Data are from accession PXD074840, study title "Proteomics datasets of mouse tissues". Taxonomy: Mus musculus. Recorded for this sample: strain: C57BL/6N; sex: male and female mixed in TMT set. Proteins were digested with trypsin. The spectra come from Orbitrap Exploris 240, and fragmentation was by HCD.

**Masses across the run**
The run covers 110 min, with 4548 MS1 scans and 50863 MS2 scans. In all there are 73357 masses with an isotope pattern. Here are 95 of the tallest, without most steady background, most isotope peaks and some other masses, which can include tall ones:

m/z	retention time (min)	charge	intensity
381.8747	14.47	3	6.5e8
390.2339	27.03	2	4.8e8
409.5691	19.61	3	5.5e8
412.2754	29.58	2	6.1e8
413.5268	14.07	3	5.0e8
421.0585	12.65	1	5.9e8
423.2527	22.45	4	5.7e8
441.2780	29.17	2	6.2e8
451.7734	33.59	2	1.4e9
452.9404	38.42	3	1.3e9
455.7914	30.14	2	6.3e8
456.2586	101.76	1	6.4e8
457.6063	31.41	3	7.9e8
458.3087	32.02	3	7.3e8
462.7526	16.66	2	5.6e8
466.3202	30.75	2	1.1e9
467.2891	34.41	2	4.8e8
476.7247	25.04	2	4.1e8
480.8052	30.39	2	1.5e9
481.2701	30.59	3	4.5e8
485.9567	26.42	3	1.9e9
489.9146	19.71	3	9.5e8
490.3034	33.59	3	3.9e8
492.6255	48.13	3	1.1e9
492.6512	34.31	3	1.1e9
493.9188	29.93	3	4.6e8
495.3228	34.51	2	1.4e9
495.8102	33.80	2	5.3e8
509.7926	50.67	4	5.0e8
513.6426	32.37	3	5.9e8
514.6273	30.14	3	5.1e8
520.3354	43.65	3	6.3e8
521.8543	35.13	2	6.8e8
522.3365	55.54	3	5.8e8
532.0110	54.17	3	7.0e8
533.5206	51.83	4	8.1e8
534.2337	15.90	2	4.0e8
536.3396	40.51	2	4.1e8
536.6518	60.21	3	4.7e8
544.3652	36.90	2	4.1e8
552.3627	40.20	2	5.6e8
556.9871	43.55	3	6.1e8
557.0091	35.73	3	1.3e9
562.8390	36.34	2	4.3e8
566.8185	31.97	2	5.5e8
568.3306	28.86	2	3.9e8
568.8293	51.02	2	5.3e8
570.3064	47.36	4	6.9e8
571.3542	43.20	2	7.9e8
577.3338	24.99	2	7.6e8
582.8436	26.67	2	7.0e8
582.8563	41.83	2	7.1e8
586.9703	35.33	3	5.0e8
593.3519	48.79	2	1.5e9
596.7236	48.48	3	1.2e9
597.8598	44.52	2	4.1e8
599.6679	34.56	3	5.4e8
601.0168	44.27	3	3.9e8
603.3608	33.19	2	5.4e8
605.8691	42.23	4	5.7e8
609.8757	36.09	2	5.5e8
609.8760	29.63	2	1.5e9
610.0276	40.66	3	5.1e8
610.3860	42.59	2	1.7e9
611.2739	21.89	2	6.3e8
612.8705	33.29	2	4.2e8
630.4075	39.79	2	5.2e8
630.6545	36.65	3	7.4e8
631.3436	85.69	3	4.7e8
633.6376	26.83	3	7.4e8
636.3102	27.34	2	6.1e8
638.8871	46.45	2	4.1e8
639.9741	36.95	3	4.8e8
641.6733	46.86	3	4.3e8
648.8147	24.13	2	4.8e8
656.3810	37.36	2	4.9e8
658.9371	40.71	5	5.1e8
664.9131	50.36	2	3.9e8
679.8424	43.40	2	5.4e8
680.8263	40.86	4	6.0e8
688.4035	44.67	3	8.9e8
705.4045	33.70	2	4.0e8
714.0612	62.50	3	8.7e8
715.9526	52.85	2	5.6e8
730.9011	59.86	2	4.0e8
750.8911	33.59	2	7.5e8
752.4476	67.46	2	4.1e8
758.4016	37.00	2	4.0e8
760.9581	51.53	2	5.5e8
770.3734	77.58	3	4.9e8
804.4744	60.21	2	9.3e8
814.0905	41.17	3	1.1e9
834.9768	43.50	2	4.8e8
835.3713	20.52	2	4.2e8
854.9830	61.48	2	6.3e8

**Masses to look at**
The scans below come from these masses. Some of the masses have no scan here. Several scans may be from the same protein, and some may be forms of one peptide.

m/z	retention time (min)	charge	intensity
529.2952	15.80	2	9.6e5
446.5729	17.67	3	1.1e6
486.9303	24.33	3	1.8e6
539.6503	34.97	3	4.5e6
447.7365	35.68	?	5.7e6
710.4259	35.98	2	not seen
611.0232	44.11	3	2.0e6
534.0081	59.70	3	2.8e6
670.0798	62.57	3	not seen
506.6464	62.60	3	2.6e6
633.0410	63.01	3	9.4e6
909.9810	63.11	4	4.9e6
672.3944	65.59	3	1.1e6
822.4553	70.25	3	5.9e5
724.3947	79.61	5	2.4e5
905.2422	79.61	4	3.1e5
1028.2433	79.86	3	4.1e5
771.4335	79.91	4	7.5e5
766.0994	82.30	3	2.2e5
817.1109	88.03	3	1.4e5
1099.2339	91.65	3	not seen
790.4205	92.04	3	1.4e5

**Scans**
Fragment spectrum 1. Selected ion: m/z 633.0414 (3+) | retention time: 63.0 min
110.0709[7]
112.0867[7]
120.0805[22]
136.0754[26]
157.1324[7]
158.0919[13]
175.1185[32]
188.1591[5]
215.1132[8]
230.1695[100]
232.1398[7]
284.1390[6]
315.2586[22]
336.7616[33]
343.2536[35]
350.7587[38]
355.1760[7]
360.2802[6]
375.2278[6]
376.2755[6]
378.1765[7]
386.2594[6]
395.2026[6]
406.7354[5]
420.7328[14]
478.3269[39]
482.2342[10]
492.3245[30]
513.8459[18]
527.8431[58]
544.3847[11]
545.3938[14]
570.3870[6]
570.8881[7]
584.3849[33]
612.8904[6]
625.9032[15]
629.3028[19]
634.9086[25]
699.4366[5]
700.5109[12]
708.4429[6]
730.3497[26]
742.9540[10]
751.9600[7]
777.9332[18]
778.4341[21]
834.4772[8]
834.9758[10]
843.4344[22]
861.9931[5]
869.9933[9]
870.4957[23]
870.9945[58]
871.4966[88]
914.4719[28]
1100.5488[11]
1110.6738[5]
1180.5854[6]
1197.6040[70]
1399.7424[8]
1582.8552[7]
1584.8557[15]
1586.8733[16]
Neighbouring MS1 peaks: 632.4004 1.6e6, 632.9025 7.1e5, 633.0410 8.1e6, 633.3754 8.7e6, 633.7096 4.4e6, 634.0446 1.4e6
Peptide call: (tmt)-LK(tmt)YPLWSRYGR
ID confidence: very weak
Assigned peaks:
175.1185  y(1)+ +R
232.1398  y(2)+ +G
395.2026  y(3)+ +Y
1197.6040  y(9)+
777.9332  y(10)++ +K(tmt)
343.2536  b(1)+ +(tmt)-L
700.5109  b(2)+ +K(tmt)
350.7587  b(2)++
751.9600  b(8)++
158.0919  y(1)-NH3+
215.1132  y(2)-NH3+
378.1765  y(3)-NH3+
1180.5854  y(9)-NH3+
742.9540  b(8)-H2O++
315.2586  a(1)+
112.0867  Imm-R-NH3
136.0754  Imm-Y
230.1695  tag ion
778.4341  y(10)++ isotope

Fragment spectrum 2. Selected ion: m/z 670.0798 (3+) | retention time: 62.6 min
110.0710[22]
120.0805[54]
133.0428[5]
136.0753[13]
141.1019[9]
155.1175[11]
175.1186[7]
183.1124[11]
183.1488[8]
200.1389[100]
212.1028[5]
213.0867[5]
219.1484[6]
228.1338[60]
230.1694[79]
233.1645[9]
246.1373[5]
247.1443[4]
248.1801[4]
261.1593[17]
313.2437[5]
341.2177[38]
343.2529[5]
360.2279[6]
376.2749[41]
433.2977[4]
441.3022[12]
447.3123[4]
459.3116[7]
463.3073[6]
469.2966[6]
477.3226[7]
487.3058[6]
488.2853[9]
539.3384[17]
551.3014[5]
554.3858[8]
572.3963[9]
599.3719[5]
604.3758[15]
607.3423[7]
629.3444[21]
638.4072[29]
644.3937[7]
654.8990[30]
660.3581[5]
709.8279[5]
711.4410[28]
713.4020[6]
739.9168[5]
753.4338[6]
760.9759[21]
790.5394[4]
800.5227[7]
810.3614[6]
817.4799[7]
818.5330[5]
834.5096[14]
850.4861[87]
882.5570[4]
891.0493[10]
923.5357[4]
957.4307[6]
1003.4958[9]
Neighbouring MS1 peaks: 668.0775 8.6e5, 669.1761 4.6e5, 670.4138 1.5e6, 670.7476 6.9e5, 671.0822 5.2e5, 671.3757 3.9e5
Peptide call: NILFVITK(tmt)PDVYK(tmt)
ID confidence: very strong
Assigned peaks:
376.2749  y(1)+ +K(tmt)
539.3384  y(2)+ +Y
638.4072  y(3)+ +V
753.4338  y(4)+ +D
850.4861  y(5)+ +P
604.3758  y(6)++ +K(tmt)
654.8990  y(7)++ +T
711.4410  y(8)++ +I
760.9759  y(9)++ +V
834.5096  y(10)++ +F
891.0493  y(11)++ +L
228.1338  b(2)+ +NI
341.2177  b(3)+ +L
488.2853  b(4)+ +F
200.1389  a(2)+
213.0867  internal PD
219.1484  internal FV-CO
233.1645  internal LF-CO
247.1443  internal FV
261.1593  internal LF
360.2279  internal LFV
441.3022  internal TK(tmt)-H2O
459.3116  internal TK(tmt)
554.3858  internal ITK(tmt)-H2O
572.3963  internal ITK(tmt)
120.0805  Imm-F
136.0753  Imm-Y
230.1694  tag ion

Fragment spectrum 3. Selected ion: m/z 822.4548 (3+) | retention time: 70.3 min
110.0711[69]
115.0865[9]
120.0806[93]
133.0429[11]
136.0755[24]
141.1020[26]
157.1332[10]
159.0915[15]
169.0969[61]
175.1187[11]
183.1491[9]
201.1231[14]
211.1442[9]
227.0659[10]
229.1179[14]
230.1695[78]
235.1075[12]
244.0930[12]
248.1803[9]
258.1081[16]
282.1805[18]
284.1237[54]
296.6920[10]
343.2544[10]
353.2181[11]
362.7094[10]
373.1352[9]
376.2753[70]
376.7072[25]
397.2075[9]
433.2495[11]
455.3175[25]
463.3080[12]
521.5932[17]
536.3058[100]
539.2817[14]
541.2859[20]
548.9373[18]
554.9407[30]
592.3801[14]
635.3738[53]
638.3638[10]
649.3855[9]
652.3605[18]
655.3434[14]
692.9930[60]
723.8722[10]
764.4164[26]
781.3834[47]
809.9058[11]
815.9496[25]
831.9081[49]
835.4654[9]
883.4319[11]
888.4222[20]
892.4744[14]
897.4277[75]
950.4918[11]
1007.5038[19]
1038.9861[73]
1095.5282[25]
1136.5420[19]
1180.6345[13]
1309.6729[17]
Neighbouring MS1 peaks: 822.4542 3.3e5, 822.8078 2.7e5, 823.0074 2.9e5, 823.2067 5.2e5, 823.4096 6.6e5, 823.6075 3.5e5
Peptide call: (tmt)-LSEK(tmt)EEEIVDWWSK(tmt)
ID confidence: strong
Assigned peaks:
376.2753  y(1)+ +K(tmt)
463.3080  y(2)+ +S
649.3855  y(3)+ +W
835.4654  y(4)+ +W
950.4918  y(5)+ +D
343.2544  b(1)+ +(tmt)-L
652.3605  b(7)++
815.9496  b(10)++ +IVD
159.0915  Imm-W
230.1695  tag ion

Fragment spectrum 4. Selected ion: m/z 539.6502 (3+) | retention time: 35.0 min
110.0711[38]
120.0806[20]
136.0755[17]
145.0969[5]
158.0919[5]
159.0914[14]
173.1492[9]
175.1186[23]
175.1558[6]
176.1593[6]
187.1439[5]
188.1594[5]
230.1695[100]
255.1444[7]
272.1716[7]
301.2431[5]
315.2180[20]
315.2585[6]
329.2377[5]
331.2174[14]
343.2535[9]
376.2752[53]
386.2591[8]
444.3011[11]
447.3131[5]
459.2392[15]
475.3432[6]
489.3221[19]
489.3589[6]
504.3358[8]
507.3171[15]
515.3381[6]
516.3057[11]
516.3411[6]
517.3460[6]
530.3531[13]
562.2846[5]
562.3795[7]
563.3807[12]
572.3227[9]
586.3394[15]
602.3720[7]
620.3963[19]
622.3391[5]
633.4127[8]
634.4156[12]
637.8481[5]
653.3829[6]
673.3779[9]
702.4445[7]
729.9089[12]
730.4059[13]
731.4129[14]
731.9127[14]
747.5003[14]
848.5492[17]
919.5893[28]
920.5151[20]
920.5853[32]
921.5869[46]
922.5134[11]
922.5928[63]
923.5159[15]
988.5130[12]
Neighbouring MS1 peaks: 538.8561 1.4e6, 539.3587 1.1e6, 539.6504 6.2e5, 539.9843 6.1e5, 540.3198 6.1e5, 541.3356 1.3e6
Peptide call: (tmt)-IQDSLSDK(tmt)PR
ID confidence: strong
Assigned peaks:
175.1186  y(1)+ +R
272.1716  y(2)+ +P
315.2180  y(3)++ +K(tmt)
516.3057  y(7)++
637.8481  y(9)++ +QD
343.2535  b(1)+ +(tmt)-I
586.3394  b(3)+ +QD
673.3779  b(4)+ +S
988.5130  b(7)+ +LSD
158.0919  y(1)-NH3+
255.1444  y(2)-NH3+
315.2585  a(1)+
230.1695  tag ion

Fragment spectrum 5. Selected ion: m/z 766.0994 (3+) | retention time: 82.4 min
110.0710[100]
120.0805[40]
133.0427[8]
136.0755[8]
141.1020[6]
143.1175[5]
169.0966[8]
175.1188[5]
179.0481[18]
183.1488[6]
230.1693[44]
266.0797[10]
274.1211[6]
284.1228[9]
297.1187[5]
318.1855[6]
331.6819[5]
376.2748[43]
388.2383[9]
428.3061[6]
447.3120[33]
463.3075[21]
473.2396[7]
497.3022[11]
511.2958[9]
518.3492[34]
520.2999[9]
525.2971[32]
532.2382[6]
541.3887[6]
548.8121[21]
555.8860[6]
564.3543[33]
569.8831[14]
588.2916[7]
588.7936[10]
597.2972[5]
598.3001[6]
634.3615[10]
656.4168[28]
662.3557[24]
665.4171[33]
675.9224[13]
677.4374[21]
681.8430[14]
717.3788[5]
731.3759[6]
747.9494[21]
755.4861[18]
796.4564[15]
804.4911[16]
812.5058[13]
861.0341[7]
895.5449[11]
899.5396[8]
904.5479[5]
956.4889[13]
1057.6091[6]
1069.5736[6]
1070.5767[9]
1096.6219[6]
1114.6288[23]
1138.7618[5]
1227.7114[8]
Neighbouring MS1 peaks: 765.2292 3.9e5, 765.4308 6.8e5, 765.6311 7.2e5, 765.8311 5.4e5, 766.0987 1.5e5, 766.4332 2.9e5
Peptide call: (tmt)-VVLDVGSGTGILC(cam)MFAAK(tmt)
ID confidence: very strong
Assigned peaks:
376.2748  y(1)+ +K(tmt)
447.3120  y(2)+ +A
518.3492  y(3)+ +A
665.4171  y(4)+ +F
796.4564  y(5)+ +M
956.4889  y(6)+ +C(cam)
1069.5736  y(7)+ +L
428.3061  b(2)+ +(tmt)-VV
541.3887  b(3)+ +L
656.4168  b(4)+ +D
755.4861  b(5)+ +V
812.5058  b(6)+ +G
899.5396  b(7)+ +S
1057.6091  b(9)+ +GT
1114.6288  b(10)+ +G
1227.7114  b(11)+ +I
662.3557  y(10)-NH3++
1096.6219  b(10)-H2O+
120.0805  Imm-F
133.0427  Imm-C(cam)
230.1693  tag ion

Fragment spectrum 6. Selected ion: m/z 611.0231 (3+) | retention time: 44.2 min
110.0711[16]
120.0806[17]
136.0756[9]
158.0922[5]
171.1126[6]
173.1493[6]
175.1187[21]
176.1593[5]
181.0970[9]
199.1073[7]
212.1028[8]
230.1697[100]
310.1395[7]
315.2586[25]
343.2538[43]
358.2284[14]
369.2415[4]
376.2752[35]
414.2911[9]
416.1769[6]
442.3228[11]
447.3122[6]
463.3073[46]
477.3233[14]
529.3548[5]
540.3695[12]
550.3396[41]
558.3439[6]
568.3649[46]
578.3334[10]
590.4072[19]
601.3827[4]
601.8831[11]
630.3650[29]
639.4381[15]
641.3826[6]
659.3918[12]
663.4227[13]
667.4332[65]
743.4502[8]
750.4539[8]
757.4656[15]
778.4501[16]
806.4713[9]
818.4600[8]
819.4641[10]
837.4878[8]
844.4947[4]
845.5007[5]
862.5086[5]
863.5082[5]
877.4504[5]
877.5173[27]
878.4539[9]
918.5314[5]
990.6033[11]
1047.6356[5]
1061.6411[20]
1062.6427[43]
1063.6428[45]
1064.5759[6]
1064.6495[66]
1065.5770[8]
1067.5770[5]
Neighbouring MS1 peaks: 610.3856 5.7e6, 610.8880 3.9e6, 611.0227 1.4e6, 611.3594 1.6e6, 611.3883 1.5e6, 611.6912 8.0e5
Peptide call: (tmt)-GAPIVPTESSISSK(tmt)
ID confidence: very strong
Assigned peaks:
376.2752  y(1)+ +K(tmt)
463.3073  y(2)+ +S
550.3396  y(3)+ +S
663.4227  y(4)+ +I
750.4539  y(5)+ +S
837.4878  y(6)+ +S
1067.5770  y(8)+ +TE
358.2284  b(2)+ +(tmt)-GA
568.3649  b(4)+ +PI
667.4332  b(5)+ +V
540.3695  a(4)+
639.4381  a(5)+
230.1697  tag ion

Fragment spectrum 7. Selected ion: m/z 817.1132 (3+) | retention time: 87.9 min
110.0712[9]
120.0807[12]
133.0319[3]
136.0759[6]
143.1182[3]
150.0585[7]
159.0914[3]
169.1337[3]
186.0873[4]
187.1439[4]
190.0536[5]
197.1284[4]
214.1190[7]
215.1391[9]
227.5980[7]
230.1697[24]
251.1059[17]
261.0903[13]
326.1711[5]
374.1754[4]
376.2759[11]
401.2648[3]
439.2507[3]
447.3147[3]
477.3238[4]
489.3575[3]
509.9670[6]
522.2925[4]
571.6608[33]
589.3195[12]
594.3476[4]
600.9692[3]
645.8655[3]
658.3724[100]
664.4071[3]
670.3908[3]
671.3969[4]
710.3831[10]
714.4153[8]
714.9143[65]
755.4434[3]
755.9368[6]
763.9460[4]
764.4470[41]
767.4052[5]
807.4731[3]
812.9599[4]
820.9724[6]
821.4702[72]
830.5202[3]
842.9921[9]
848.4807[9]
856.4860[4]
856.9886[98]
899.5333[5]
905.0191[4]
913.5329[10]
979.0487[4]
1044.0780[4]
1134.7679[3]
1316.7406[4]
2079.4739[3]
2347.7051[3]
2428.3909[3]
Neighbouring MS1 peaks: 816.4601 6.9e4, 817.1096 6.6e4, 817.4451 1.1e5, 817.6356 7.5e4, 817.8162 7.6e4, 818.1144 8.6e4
Peptide call: (tmt)-ALK(tmt)NNSNDIVNAIMELTM
ID confidence: very strong
Assigned peaks:
150.0585  y(1)+ +M
251.1059  y(2)+ +T
658.3724  b(8)++
714.9143  b(9)++ +I
764.4470  b(10)++ +V
821.4702  b(11)++ +N
856.9886  b(12)++ +A
913.5329  b(13)++ +I
979.0487  b(14)++ +M
755.4434  b(10)-H2O++
755.9368  b(10)-NH3++
812.9599  b(11)-NH3++
848.4807  b(12)-NH3++
905.0191  b(13)-NH3++
186.0873  internal NA
187.1439  internal LT-CO
197.1284  internal LT-H2O
214.1190  internal VN
215.1391  internal LT
261.0903  internal ME
374.1754  internal IME
230.1697  tag ion

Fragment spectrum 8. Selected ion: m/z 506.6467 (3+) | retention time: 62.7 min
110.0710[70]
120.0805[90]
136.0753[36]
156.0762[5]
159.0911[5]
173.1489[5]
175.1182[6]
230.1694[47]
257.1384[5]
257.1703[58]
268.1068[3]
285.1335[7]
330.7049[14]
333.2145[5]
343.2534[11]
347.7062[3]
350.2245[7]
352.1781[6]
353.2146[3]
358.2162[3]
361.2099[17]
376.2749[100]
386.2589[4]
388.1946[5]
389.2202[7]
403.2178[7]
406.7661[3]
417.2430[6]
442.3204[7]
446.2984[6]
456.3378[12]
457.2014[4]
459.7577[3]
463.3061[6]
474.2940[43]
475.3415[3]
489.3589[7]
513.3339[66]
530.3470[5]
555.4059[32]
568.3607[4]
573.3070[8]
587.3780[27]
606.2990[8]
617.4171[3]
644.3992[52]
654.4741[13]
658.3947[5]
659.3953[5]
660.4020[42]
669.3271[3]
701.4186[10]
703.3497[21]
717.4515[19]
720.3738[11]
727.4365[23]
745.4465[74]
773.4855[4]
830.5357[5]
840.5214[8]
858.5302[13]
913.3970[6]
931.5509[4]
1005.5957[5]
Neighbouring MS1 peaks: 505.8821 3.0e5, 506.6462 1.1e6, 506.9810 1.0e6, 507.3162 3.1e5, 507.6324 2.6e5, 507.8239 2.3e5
Peptide call: (tmt)-MLIGTIFHK(tmt)
ID confidence: very strong
Assigned peaks:
376.2749  y(1)+ +K(tmt)
513.3339  y(2)+ +H
257.1703  y(2)++
660.4020  y(3)+ +F
330.7049  y(3)++
773.4855  y(4)+ +I
931.5509  y(6)+ +GT
361.2099  b(1)+ +(tmt)-M
474.2940  b(2)+ +L
587.3780  b(3)+ +I
644.3992  b(4)+ +G
745.4465  b(5)+ +T
858.5302  b(6)+ +I
1005.5957  b(7)+ +F
727.4365  b(5)-H2O+
840.5214  b(6)-H2O+
333.2145  a(1)+
446.2984  a(2)+
717.4515  a(5)+
830.5357  a(6)+
257.1384  internal FH-CO
285.1335  internal FH
110.0710  Imm-H
120.0805  Imm-F
230.1694  tag ion

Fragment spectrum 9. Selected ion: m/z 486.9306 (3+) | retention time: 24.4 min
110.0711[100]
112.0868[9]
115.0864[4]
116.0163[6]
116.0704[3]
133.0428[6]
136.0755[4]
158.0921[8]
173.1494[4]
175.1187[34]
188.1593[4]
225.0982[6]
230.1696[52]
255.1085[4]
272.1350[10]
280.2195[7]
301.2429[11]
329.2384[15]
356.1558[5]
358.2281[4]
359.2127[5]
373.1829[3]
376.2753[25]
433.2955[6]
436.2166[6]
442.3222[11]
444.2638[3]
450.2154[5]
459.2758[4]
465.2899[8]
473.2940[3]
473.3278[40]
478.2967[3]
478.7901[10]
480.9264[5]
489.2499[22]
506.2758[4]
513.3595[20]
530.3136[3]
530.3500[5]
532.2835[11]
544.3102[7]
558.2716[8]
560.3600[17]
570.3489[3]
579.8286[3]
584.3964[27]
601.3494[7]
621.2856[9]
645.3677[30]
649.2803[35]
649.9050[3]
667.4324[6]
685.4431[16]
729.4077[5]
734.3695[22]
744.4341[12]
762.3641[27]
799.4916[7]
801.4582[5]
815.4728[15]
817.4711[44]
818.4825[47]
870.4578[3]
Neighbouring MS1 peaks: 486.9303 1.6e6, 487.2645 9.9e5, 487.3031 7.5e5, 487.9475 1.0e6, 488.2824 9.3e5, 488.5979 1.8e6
Peptide call: (tmt)-GSDC(cam)LHSPK(tmt)
ID confidence: very strong
Assigned peaks:
376.2753  y(1)+ +K(tmt)
473.3278  y(2)+ +P
560.3600  y(3)+ +S
489.2499  b(3)+ +(tmt)-GSD
649.2803  b(4)+ +C(cam)
762.3641  b(5)+ +L
450.2154  b(6)++ +H
621.2856  a(4)+
734.3695  a(5)+
480.9264  precursor-H2O+++
110.0711  Imm-H
133.0428  Imm-C(cam)
230.1696  tag ion

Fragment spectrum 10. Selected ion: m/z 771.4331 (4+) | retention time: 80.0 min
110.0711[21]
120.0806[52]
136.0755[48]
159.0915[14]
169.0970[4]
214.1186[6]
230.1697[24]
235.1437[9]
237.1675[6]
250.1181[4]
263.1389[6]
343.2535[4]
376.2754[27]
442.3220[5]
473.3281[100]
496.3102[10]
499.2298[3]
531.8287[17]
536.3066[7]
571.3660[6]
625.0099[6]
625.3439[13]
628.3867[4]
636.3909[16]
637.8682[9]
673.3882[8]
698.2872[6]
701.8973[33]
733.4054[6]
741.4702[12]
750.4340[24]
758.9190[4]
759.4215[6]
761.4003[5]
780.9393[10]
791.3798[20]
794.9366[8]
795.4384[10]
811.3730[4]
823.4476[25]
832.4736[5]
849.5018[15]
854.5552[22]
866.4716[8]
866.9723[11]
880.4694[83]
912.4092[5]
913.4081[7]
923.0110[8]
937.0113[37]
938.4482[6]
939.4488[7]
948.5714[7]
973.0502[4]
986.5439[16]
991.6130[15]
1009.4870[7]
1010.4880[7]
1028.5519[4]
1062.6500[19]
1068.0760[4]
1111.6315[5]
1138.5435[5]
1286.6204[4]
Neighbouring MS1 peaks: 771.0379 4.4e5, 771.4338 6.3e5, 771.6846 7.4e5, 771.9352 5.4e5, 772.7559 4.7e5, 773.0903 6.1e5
Peptide call: (tmt)-LVEGILHAPDAGWGNLVYVVNYPK(tmt)
ID confidence: very strong
Assigned peaks:
376.2754  y(1)+ +K(tmt)
473.3281  y(2)+ +P
237.1675  y(2)++
636.3909  y(3)+ +Y
750.4340  y(4)+ +N
849.5018  y(5)+ +V
948.5714  y(6)+ +V
1111.6315  y(7)+ +Y
343.2535  b(1)+ +(tmt)-L
442.3220  b(2)+ +V
571.3660  b(3)+ +E
628.3867  b(4)+ +G
741.4702  b(5)+ +I
854.5552  b(6)+ +L
991.6130  b(7)+ +H
496.3102  b(7)++
1062.6500  b(8)+ +A
531.8287  b(8)++
637.8682  b(10)++ +PD
673.3882  b(11)++ +A
701.8973  b(12)++ +G
794.9366  b(13)++ +W
823.4476  b(14)++ +G
880.4694  b(15)++ +N
937.0113  b(16)++ +L
986.5439  b(17)++ +V
1068.0760  b(18)++ +Y
733.4054  y(4)-NH3+
832.4736  y(5)-NH3+
169.0970  internal AP
214.1186  internal VN
235.1437  internal VY-CO
263.1389  internal VY
110.0711  Imm-H
136.0755  Imm-Y
159.0915  Imm-W
230.1697  tag ion
795.4384  b(13)++ isotope
Likely co-fragmented peptide: (tmt)-TVMDDFAQFLDTC(cam)C(cam)K(tmt), charge 3, m/z 770.37; its peaks: y(2)+ 536.3066, b(5)+ 791.3798, y(5)+ 912.4092, b(6)+ 938.4482, b(7)+ 1009.4870

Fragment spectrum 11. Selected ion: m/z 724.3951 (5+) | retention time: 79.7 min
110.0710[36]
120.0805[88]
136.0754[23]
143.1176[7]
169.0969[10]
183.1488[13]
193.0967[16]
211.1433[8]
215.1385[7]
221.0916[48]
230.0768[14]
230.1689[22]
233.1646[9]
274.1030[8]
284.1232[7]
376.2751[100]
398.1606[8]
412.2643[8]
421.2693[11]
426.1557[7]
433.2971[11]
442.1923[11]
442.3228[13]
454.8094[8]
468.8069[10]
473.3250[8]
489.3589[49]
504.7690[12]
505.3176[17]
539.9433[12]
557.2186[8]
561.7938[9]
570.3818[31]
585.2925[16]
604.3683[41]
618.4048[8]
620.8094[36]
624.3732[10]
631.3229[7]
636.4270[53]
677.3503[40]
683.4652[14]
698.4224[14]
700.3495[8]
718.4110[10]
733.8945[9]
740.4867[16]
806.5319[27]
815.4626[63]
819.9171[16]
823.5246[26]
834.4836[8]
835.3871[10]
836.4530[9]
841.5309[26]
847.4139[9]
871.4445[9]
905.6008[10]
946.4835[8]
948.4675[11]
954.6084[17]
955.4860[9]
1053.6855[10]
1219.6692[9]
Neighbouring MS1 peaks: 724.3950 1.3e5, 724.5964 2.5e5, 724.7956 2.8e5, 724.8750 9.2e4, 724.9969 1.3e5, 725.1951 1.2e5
Peptide call: (tmt)-VIQLGTLVDNLTVDPATGDILAGC(cam)HPNPMK(tmt)
ID confidence: very strong
Assigned peaks:
376.2751  y(1)+ +K(tmt)
604.3683  y(3)+ +PM
718.4110  y(4)+ +N
815.4626  y(5)+ +P
585.2925  y(8)++ +GC(cam)H
620.8094  y(9)++ +A
677.3503  y(10)++ +L
733.8945  y(11)++ +I
819.9171  y(13)++ +GD
442.3228  b(2)+ +(tmt)-VI
570.3818  b(3)+ +Q
683.4652  b(4)+ +L
740.4867  b(5)+ +G
841.5309  b(6)+ +T
954.6084  b(7)+ +L
1053.6855  b(8)+ +V
823.5246  b(6)-H2O+
169.0969  internal PA
215.1385  internal TL
230.0768  internal DN
274.1030  internal TGD
284.1232  internal DPA
426.1557  internal AGC(cam)H
442.1923  internal PATGD
110.0710  Imm-H
230.1689  tag ion

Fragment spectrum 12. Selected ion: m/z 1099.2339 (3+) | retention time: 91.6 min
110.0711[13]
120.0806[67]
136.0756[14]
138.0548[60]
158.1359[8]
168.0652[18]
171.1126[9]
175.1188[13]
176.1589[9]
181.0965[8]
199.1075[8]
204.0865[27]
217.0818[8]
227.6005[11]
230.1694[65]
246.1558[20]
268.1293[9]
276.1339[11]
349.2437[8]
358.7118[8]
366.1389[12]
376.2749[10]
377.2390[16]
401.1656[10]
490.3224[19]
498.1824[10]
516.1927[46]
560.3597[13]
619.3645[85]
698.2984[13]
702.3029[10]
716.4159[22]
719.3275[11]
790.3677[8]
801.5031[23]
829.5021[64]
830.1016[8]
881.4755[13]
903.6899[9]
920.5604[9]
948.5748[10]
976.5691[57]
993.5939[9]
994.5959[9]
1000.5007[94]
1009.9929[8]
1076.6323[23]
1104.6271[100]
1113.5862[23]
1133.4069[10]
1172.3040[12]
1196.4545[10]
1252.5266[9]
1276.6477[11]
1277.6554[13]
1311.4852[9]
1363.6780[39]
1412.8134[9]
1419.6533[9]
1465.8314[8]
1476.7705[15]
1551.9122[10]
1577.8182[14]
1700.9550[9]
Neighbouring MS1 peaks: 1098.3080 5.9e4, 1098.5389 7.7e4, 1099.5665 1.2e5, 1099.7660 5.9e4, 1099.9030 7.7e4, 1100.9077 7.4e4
Peptide call: (tmt)-FLEPIFQPTSDDVTISYLPLAHMFER
ID confidence: very strong
Assigned peaks:
175.1188  y(1)+ +R
719.3275  y(5)+
790.3677  y(6)+ +A
1000.5007  y(8)+ +PL
1113.5862  y(9)+ +L
1276.6477  y(10)+ +Y
1363.6780  y(11)+ +S
1476.7705  y(12)+ +I
1577.8182  y(13)+ +T
377.2390  b(1)+ +(tmt)-F
490.3224  b(2)+ +L
619.3645  b(3)+ +E
716.4159  b(4)+ +P
829.5021  b(5)+ +I
976.5691  b(6)+ +F
1104.6271  b(7)+ +Q
702.3029  y(5)-NH3+
349.2437  a(1)+
801.5031  a(5)+
948.5748  a(6)+
1076.6323  a(7)+
171.1126  internal PT-CO
181.0965  internal PT-H2O
199.1075  internal PT
276.1339  internal FQ
401.1656  internal PTSD
516.1927  internal PTSDD
110.0711  Imm-H
120.0806  Imm-F
136.0756  Imm-Y
230.1694  tag ion
1277.6554  y(10)+ isotope

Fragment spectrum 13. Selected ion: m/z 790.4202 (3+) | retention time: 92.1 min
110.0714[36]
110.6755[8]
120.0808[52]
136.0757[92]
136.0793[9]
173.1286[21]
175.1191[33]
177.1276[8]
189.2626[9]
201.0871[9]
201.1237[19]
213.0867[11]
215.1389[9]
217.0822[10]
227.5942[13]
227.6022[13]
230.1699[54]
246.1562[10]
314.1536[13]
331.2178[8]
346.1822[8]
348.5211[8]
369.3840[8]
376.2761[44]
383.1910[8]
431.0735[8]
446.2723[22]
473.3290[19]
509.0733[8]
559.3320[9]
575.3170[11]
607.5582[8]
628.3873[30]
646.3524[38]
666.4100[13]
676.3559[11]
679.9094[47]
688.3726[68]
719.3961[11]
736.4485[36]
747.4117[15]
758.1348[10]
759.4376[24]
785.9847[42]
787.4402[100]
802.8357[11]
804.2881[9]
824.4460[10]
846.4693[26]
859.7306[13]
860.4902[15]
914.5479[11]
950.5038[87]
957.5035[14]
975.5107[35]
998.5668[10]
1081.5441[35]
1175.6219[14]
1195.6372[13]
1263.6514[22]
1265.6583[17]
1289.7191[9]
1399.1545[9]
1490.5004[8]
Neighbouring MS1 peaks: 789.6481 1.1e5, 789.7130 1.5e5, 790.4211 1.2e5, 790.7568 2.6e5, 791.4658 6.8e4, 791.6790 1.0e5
Peptide call: (tmt)-TVEEVYMLSIESLAEVTAR
ID confidence: very strong
Assigned peaks:
175.1191  y(1)+ +R
246.1562  y(2)+ +A
446.2723  y(4)+ +VT
575.3170  y(5)+ +E
646.3524  y(6)+ +A
759.4376  y(7)+ +L
846.4693  y(8)+ +S
975.5107  y(9)+ +E
1175.6219  y(11)+ +SI
331.2178  b(1)+ +(tmt)-T
559.3320  b(3)+ +VE
688.3726  b(4)+ +E
787.4402  b(5)+ +V
950.5038  b(6)+ +Y
1081.5441  b(7)+ +M
957.5035  y(9)-H2O+
1263.6514  b(9)-H2O+
173.1286  internal LS-CO
201.0871  internal AE
201.1237  internal LS
217.0822  internal ES
136.0757  Imm-Y
230.1699  tag ion

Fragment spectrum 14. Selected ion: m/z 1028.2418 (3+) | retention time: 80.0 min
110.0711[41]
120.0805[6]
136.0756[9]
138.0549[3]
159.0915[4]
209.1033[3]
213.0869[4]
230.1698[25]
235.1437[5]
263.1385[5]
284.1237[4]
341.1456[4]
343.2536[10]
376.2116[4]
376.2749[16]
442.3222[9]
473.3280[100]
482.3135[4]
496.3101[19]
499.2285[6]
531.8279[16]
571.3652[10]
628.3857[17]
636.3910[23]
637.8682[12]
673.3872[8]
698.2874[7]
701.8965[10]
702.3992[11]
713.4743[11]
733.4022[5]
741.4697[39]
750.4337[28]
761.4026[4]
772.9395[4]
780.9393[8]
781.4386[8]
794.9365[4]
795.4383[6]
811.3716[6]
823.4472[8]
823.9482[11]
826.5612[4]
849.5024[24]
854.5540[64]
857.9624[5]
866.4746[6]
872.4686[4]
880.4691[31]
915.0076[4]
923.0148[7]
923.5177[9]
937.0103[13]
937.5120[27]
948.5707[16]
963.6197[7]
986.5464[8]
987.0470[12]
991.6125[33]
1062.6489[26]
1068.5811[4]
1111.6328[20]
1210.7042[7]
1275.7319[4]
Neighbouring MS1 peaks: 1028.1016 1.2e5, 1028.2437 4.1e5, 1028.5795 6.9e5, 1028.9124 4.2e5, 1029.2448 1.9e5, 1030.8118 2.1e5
The same neutral mass as scan 10, at another charge and at about the same time. Recurring here: scan 10's b(17)++, y(1)+, y(2)+, y(3)+, y(4)+, y(5)+, y(6)+ and y(7)+.
Peptide call: (tmt)-LVEGILHAPDAGWGNLVYVVNYPK(tmt)
ID confidence: very strong
Assigned peaks:
376.2749  y(1)+ +K(tmt)
473.3280  y(2)+ +P
636.3910  y(3)+ +Y
750.4337  y(4)+ +N
849.5024  y(5)+ +V
948.5707  y(6)+ +V
1111.6328  y(7)+ +Y
1210.7042  y(8)+ +V
343.2536  b(1)+ +(tmt)-L
442.3222  b(2)+ +V
571.3652  b(3)+ +E
628.3857  b(4)+ +G
741.4697  b(5)+ +I
854.5540  b(6)+ +L
991.6125  b(7)+ +H
496.3101  b(7)++
1062.6489  b(8)+ +A
531.8279  b(8)++
637.8682  b(10)++ +PD
673.3872  b(11)++ +A
701.8965  b(12)++ +G
794.9365  b(13)++ +W
823.4472  b(14)++ +G
880.4691  b(15)++ +N
937.0103  b(16)++ +L
986.5464  b(17)++ +V
733.4022  y(4)-NH3+
713.4743  a(5)+
826.5612  a(6)+
963.6197  a(7)+
209.1033  internal HA
213.0869  internal PD
235.1437  internal VY-CO
263.1385  internal VY
284.1237  internal APD
341.1456  internal PDAG
110.0711  Imm-H
136.0756  Imm-Y
159.0915  Imm-W
230.1698  tag ion
702.3992  b(12)++ isotope
795.4383  b(13)++ isotope
823.9482  b(14)++ isotope
937.5120  b(16)++ isotope
987.0470  b(17)++ isotope

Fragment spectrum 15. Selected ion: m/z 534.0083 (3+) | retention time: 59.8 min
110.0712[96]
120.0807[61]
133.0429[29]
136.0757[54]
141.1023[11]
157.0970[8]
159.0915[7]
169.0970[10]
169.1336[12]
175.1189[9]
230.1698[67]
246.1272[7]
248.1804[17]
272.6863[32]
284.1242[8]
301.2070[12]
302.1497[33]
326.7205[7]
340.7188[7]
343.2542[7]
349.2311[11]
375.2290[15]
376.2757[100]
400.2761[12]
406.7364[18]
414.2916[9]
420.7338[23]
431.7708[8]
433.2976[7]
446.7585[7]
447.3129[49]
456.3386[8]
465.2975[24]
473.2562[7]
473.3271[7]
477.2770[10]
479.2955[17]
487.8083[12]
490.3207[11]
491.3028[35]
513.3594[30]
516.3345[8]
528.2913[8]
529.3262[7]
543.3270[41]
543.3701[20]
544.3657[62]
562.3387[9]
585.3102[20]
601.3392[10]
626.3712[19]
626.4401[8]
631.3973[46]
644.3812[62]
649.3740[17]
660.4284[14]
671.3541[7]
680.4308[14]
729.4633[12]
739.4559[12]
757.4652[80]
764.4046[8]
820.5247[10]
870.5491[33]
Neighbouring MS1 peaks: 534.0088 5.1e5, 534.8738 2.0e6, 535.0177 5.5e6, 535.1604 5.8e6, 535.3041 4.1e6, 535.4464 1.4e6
Peptide call: (tmt)-AIETLLVSPAK(tmt)
ID confidence: very strong
Assigned peaks:
376.2757  y(1)+ +K(tmt)
447.3129  y(2)+ +A
544.3657  y(3)+ +P
272.6863  y(3)++
631.3973  y(4)+ +S
301.2070  b(1)+ +(tmt)-A
414.2916  b(2)+ +I
644.3812  b(4)+ +ET
757.4652  b(5)+ +L
870.5491  b(6)+ +L
626.3712  b(4)-H2O+
739.4559  b(5)-H2O+
230.1698  tag ion

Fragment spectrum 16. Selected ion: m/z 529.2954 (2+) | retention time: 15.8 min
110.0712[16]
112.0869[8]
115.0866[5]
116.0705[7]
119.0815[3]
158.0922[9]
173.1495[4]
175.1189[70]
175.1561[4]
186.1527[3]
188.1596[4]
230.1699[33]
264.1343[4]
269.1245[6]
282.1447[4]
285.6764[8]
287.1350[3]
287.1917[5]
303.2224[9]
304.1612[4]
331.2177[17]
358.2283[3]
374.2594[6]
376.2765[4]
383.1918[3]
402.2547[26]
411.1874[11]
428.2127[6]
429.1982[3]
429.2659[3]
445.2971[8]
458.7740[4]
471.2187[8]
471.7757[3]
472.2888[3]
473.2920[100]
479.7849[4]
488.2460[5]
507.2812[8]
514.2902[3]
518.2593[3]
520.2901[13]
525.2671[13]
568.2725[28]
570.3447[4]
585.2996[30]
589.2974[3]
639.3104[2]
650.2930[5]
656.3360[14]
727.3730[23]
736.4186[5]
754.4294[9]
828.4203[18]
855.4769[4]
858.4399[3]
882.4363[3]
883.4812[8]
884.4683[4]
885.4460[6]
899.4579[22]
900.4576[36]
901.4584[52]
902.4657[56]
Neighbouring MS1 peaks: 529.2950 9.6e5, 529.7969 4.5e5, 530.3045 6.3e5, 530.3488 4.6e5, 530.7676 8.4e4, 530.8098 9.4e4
Peptide call: (tmt)-TAAPPSER
ID confidence: very strong
Assigned peaks:
175.1189  y(1)+ +R
304.1612  y(2)+ +E
488.2460  y(4)+ +PS
585.2996  y(5)+ +P
656.3360  y(6)+ +A
727.3730  y(7)+ +A
331.2177  b(1)+ +(tmt)-T
402.2547  b(2)+ +A
473.2920  b(3)+ +A
570.3447  b(4)+ +P
754.4294  b(6)+ +PS
158.0922  y(1)-NH3+
287.1350  y(2)-NH3+
471.2187  y(4)-NH3+
568.2725  y(5)-NH3+
639.3104  y(6)-NH3+
736.4186  b(6)-H2O+
303.2224  a(1)+
374.2594  a(2)+
445.2971  a(3)+
520.2901  precursor-H2O++
264.1343  internal PPS-H2O
282.1447  internal PPS
411.1874  internal PPSE
112.0869  Imm-R-NH3
230.1699  tag ion

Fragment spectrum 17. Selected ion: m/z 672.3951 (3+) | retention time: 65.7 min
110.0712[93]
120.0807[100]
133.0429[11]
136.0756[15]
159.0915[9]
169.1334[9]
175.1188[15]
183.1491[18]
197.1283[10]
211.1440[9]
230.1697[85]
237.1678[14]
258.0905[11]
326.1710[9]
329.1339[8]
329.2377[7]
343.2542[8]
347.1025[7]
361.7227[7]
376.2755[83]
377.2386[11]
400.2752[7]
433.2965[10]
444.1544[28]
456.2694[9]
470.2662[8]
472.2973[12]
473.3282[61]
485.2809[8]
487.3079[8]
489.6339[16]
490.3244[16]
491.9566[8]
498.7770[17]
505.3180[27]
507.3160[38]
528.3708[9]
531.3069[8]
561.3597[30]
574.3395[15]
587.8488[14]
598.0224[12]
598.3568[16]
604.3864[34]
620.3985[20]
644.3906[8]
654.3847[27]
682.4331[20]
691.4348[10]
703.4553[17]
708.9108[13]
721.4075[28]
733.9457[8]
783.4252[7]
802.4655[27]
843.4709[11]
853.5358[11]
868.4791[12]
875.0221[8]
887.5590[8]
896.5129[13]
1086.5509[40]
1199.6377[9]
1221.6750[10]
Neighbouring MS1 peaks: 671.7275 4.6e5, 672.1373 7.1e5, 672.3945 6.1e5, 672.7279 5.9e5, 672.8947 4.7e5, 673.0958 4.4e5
Peptide call: (tmt)-LEPISSDDLLVVEK(tmt)
ID confidence: very strong
Assigned peaks:
376.2755  y(1)+ +K(tmt)
505.3180  y(2)+ +E
604.3864  y(3)+ +V
703.4553  y(4)+ +V
343.2542  b(1)+ +(tmt)-L
472.2973  b(2)+ +E
682.4331  b(4)+ +PI
1086.5509  b(8)+
1199.6377  b(9)+ +L
487.3079  y(2)-H2O+
230.1697  tag ion

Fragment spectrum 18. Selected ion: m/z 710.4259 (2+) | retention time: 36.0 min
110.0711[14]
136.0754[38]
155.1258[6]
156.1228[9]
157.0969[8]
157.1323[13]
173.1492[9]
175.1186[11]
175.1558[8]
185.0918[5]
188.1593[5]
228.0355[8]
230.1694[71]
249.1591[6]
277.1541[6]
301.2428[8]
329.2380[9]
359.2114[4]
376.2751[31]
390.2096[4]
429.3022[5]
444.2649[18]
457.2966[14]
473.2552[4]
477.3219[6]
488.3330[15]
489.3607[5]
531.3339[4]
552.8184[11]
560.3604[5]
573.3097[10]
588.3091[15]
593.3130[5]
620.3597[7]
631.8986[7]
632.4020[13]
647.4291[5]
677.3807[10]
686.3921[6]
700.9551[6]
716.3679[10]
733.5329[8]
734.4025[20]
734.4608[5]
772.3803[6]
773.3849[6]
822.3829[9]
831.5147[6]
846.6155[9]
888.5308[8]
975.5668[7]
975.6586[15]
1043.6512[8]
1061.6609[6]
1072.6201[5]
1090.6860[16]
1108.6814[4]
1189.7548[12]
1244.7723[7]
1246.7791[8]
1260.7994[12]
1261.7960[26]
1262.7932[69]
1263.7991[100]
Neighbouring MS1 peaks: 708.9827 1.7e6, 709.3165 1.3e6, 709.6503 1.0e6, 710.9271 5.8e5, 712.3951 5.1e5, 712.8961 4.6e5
Peptide call: (tmt)-ETLVTPSSK(tmt)
ID confidence: weak
Assigned peaks:
376.2751  y(1)+ +K(tmt)
1061.6609  y(8)+
531.3339  y(8)++
359.2114  b(1)+ +(tmt)-E
230.1694  tag ion

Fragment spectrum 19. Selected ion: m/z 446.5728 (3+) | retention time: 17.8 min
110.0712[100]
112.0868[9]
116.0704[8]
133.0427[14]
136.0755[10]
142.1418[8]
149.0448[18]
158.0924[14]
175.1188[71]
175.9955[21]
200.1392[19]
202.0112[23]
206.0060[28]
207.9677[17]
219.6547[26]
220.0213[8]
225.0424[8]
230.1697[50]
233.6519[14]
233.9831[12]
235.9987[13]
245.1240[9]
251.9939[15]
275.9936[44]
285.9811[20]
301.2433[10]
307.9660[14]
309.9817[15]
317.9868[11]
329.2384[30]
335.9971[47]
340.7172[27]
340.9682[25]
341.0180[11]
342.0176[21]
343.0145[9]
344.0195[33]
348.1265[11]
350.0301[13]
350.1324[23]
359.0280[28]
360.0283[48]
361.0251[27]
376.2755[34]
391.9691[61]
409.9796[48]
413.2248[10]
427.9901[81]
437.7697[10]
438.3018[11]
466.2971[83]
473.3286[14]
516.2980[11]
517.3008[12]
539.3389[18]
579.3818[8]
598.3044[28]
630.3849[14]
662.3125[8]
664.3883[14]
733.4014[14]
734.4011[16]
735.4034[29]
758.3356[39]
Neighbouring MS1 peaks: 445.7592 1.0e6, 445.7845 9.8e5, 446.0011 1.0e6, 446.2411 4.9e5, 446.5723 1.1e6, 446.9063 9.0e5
Peptide call: (tmt)-VHIC(cam)GQTHR via the M+1 peak
ID confidence: strong
Assigned peaks:
175.1188  y(1)+ +R
413.2248  y(3)+ +TH
598.3044  y(5)+ +GQ
758.3356  y(6)+ +C(cam)
329.2384  b(1)+ +(tmt)-V
466.2971  b(2)+ +H
233.6519  b(2)++
579.3818  b(3)+ +I
158.0924  y(1)-NH3+
301.2433  a(1)+
438.3018  a(2)+
110.0712  Imm-H
112.0868  Imm-R-NH3
133.0427  Imm-C(cam)
230.1697  tag ion

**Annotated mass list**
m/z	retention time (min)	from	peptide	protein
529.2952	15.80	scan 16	(tmt)-TAAPPSER	Naca
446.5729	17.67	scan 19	(tmt)-VHIC(cam)GQTHR via the M+1 peak	Myof
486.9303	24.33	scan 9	(tmt)-GSDC(cam)LHSPK(tmt)	Naca
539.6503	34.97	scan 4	(tmt)-IQDSLSDK(tmt)PR	Pon3
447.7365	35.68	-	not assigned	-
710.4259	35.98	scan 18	(tmt)-ETLVTPSSK(tmt) (only a guess)	Naca, if the peptide is right
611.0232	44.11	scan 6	(tmt)-GAPIVPTESSISSK(tmt)	Naca
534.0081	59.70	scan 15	(tmt)-AIETLLVSPAK(tmt)	Naca
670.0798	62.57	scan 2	NILFVITK(tmt)PDVYK(tmt)	Naca
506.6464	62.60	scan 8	(tmt)-MLIGTIFHK(tmt)	Pon3
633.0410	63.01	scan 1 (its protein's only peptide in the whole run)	(tmt)-LK(tmt)YPLWSRYGR (only a guess)	Grin2d, if the peptide is right (rests on one peptide)
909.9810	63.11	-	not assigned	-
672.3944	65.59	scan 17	(tmt)-LEPISSDDLLVVEK(tmt)	Myof
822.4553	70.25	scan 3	(tmt)-LSEK(tmt)EEEIVDWWSK(tmt)	Myof
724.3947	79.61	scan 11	(tmt)-VIQLGTLVDNLTVDPATGDILAGC(cam)HPNPMK(tmt)	Pon3
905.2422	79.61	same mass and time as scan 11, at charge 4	(tmt)-VIQLGTLVDNLTVDPATGDILAGC(cam)HPNPMK(tmt)	Pon3
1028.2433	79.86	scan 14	(tmt)-LVEGILHAPDAGWGNLVYVVNYPK(tmt)	Tardbp
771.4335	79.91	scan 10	(tmt)-LVEGILHAPDAGWGNLVYVVNYPK(tmt)	Tardbp
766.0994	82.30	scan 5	(tmt)-VVLDVGSGTGILC(cam)MFAAK(tmt)	Prmt1
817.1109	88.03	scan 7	(tmt)-ALK(tmt)NNSNDIVNAIMELTM	Naca
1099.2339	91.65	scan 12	(tmt)-FLEPIFQPTSDDVTISYLPLAHMFER	Acsl5
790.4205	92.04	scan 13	(tmt)-TVEEVYMLSIESLAEVTAR	Fam114a1

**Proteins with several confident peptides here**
- Scans 2, 6, 7, 9, 15 and 16: 6 peptides of Nascent polypeptide-associated complex subunit alpha, muscle-specific form (Naca, P70670). These scans cover residues 768-781, 1499-1506, 1852-1871, 2073-2085 and 2170-2187 of its 2187 residues. Scan 18 may belong here too.
- Scans 3, 17 and 19: 3 peptides of Myoferlin (Myof, Q69ZN7). These scans cover residues 222-230, 541-554 and 1430-1443 of its 2048 residues.
- Scans 4, 8 and 11: 3 peptides of Serum paraoxonase/lactonase 3 (Pon3, Q62087). These scans cover residues 260-289, 306-315 and 340-348 of its 354 residues.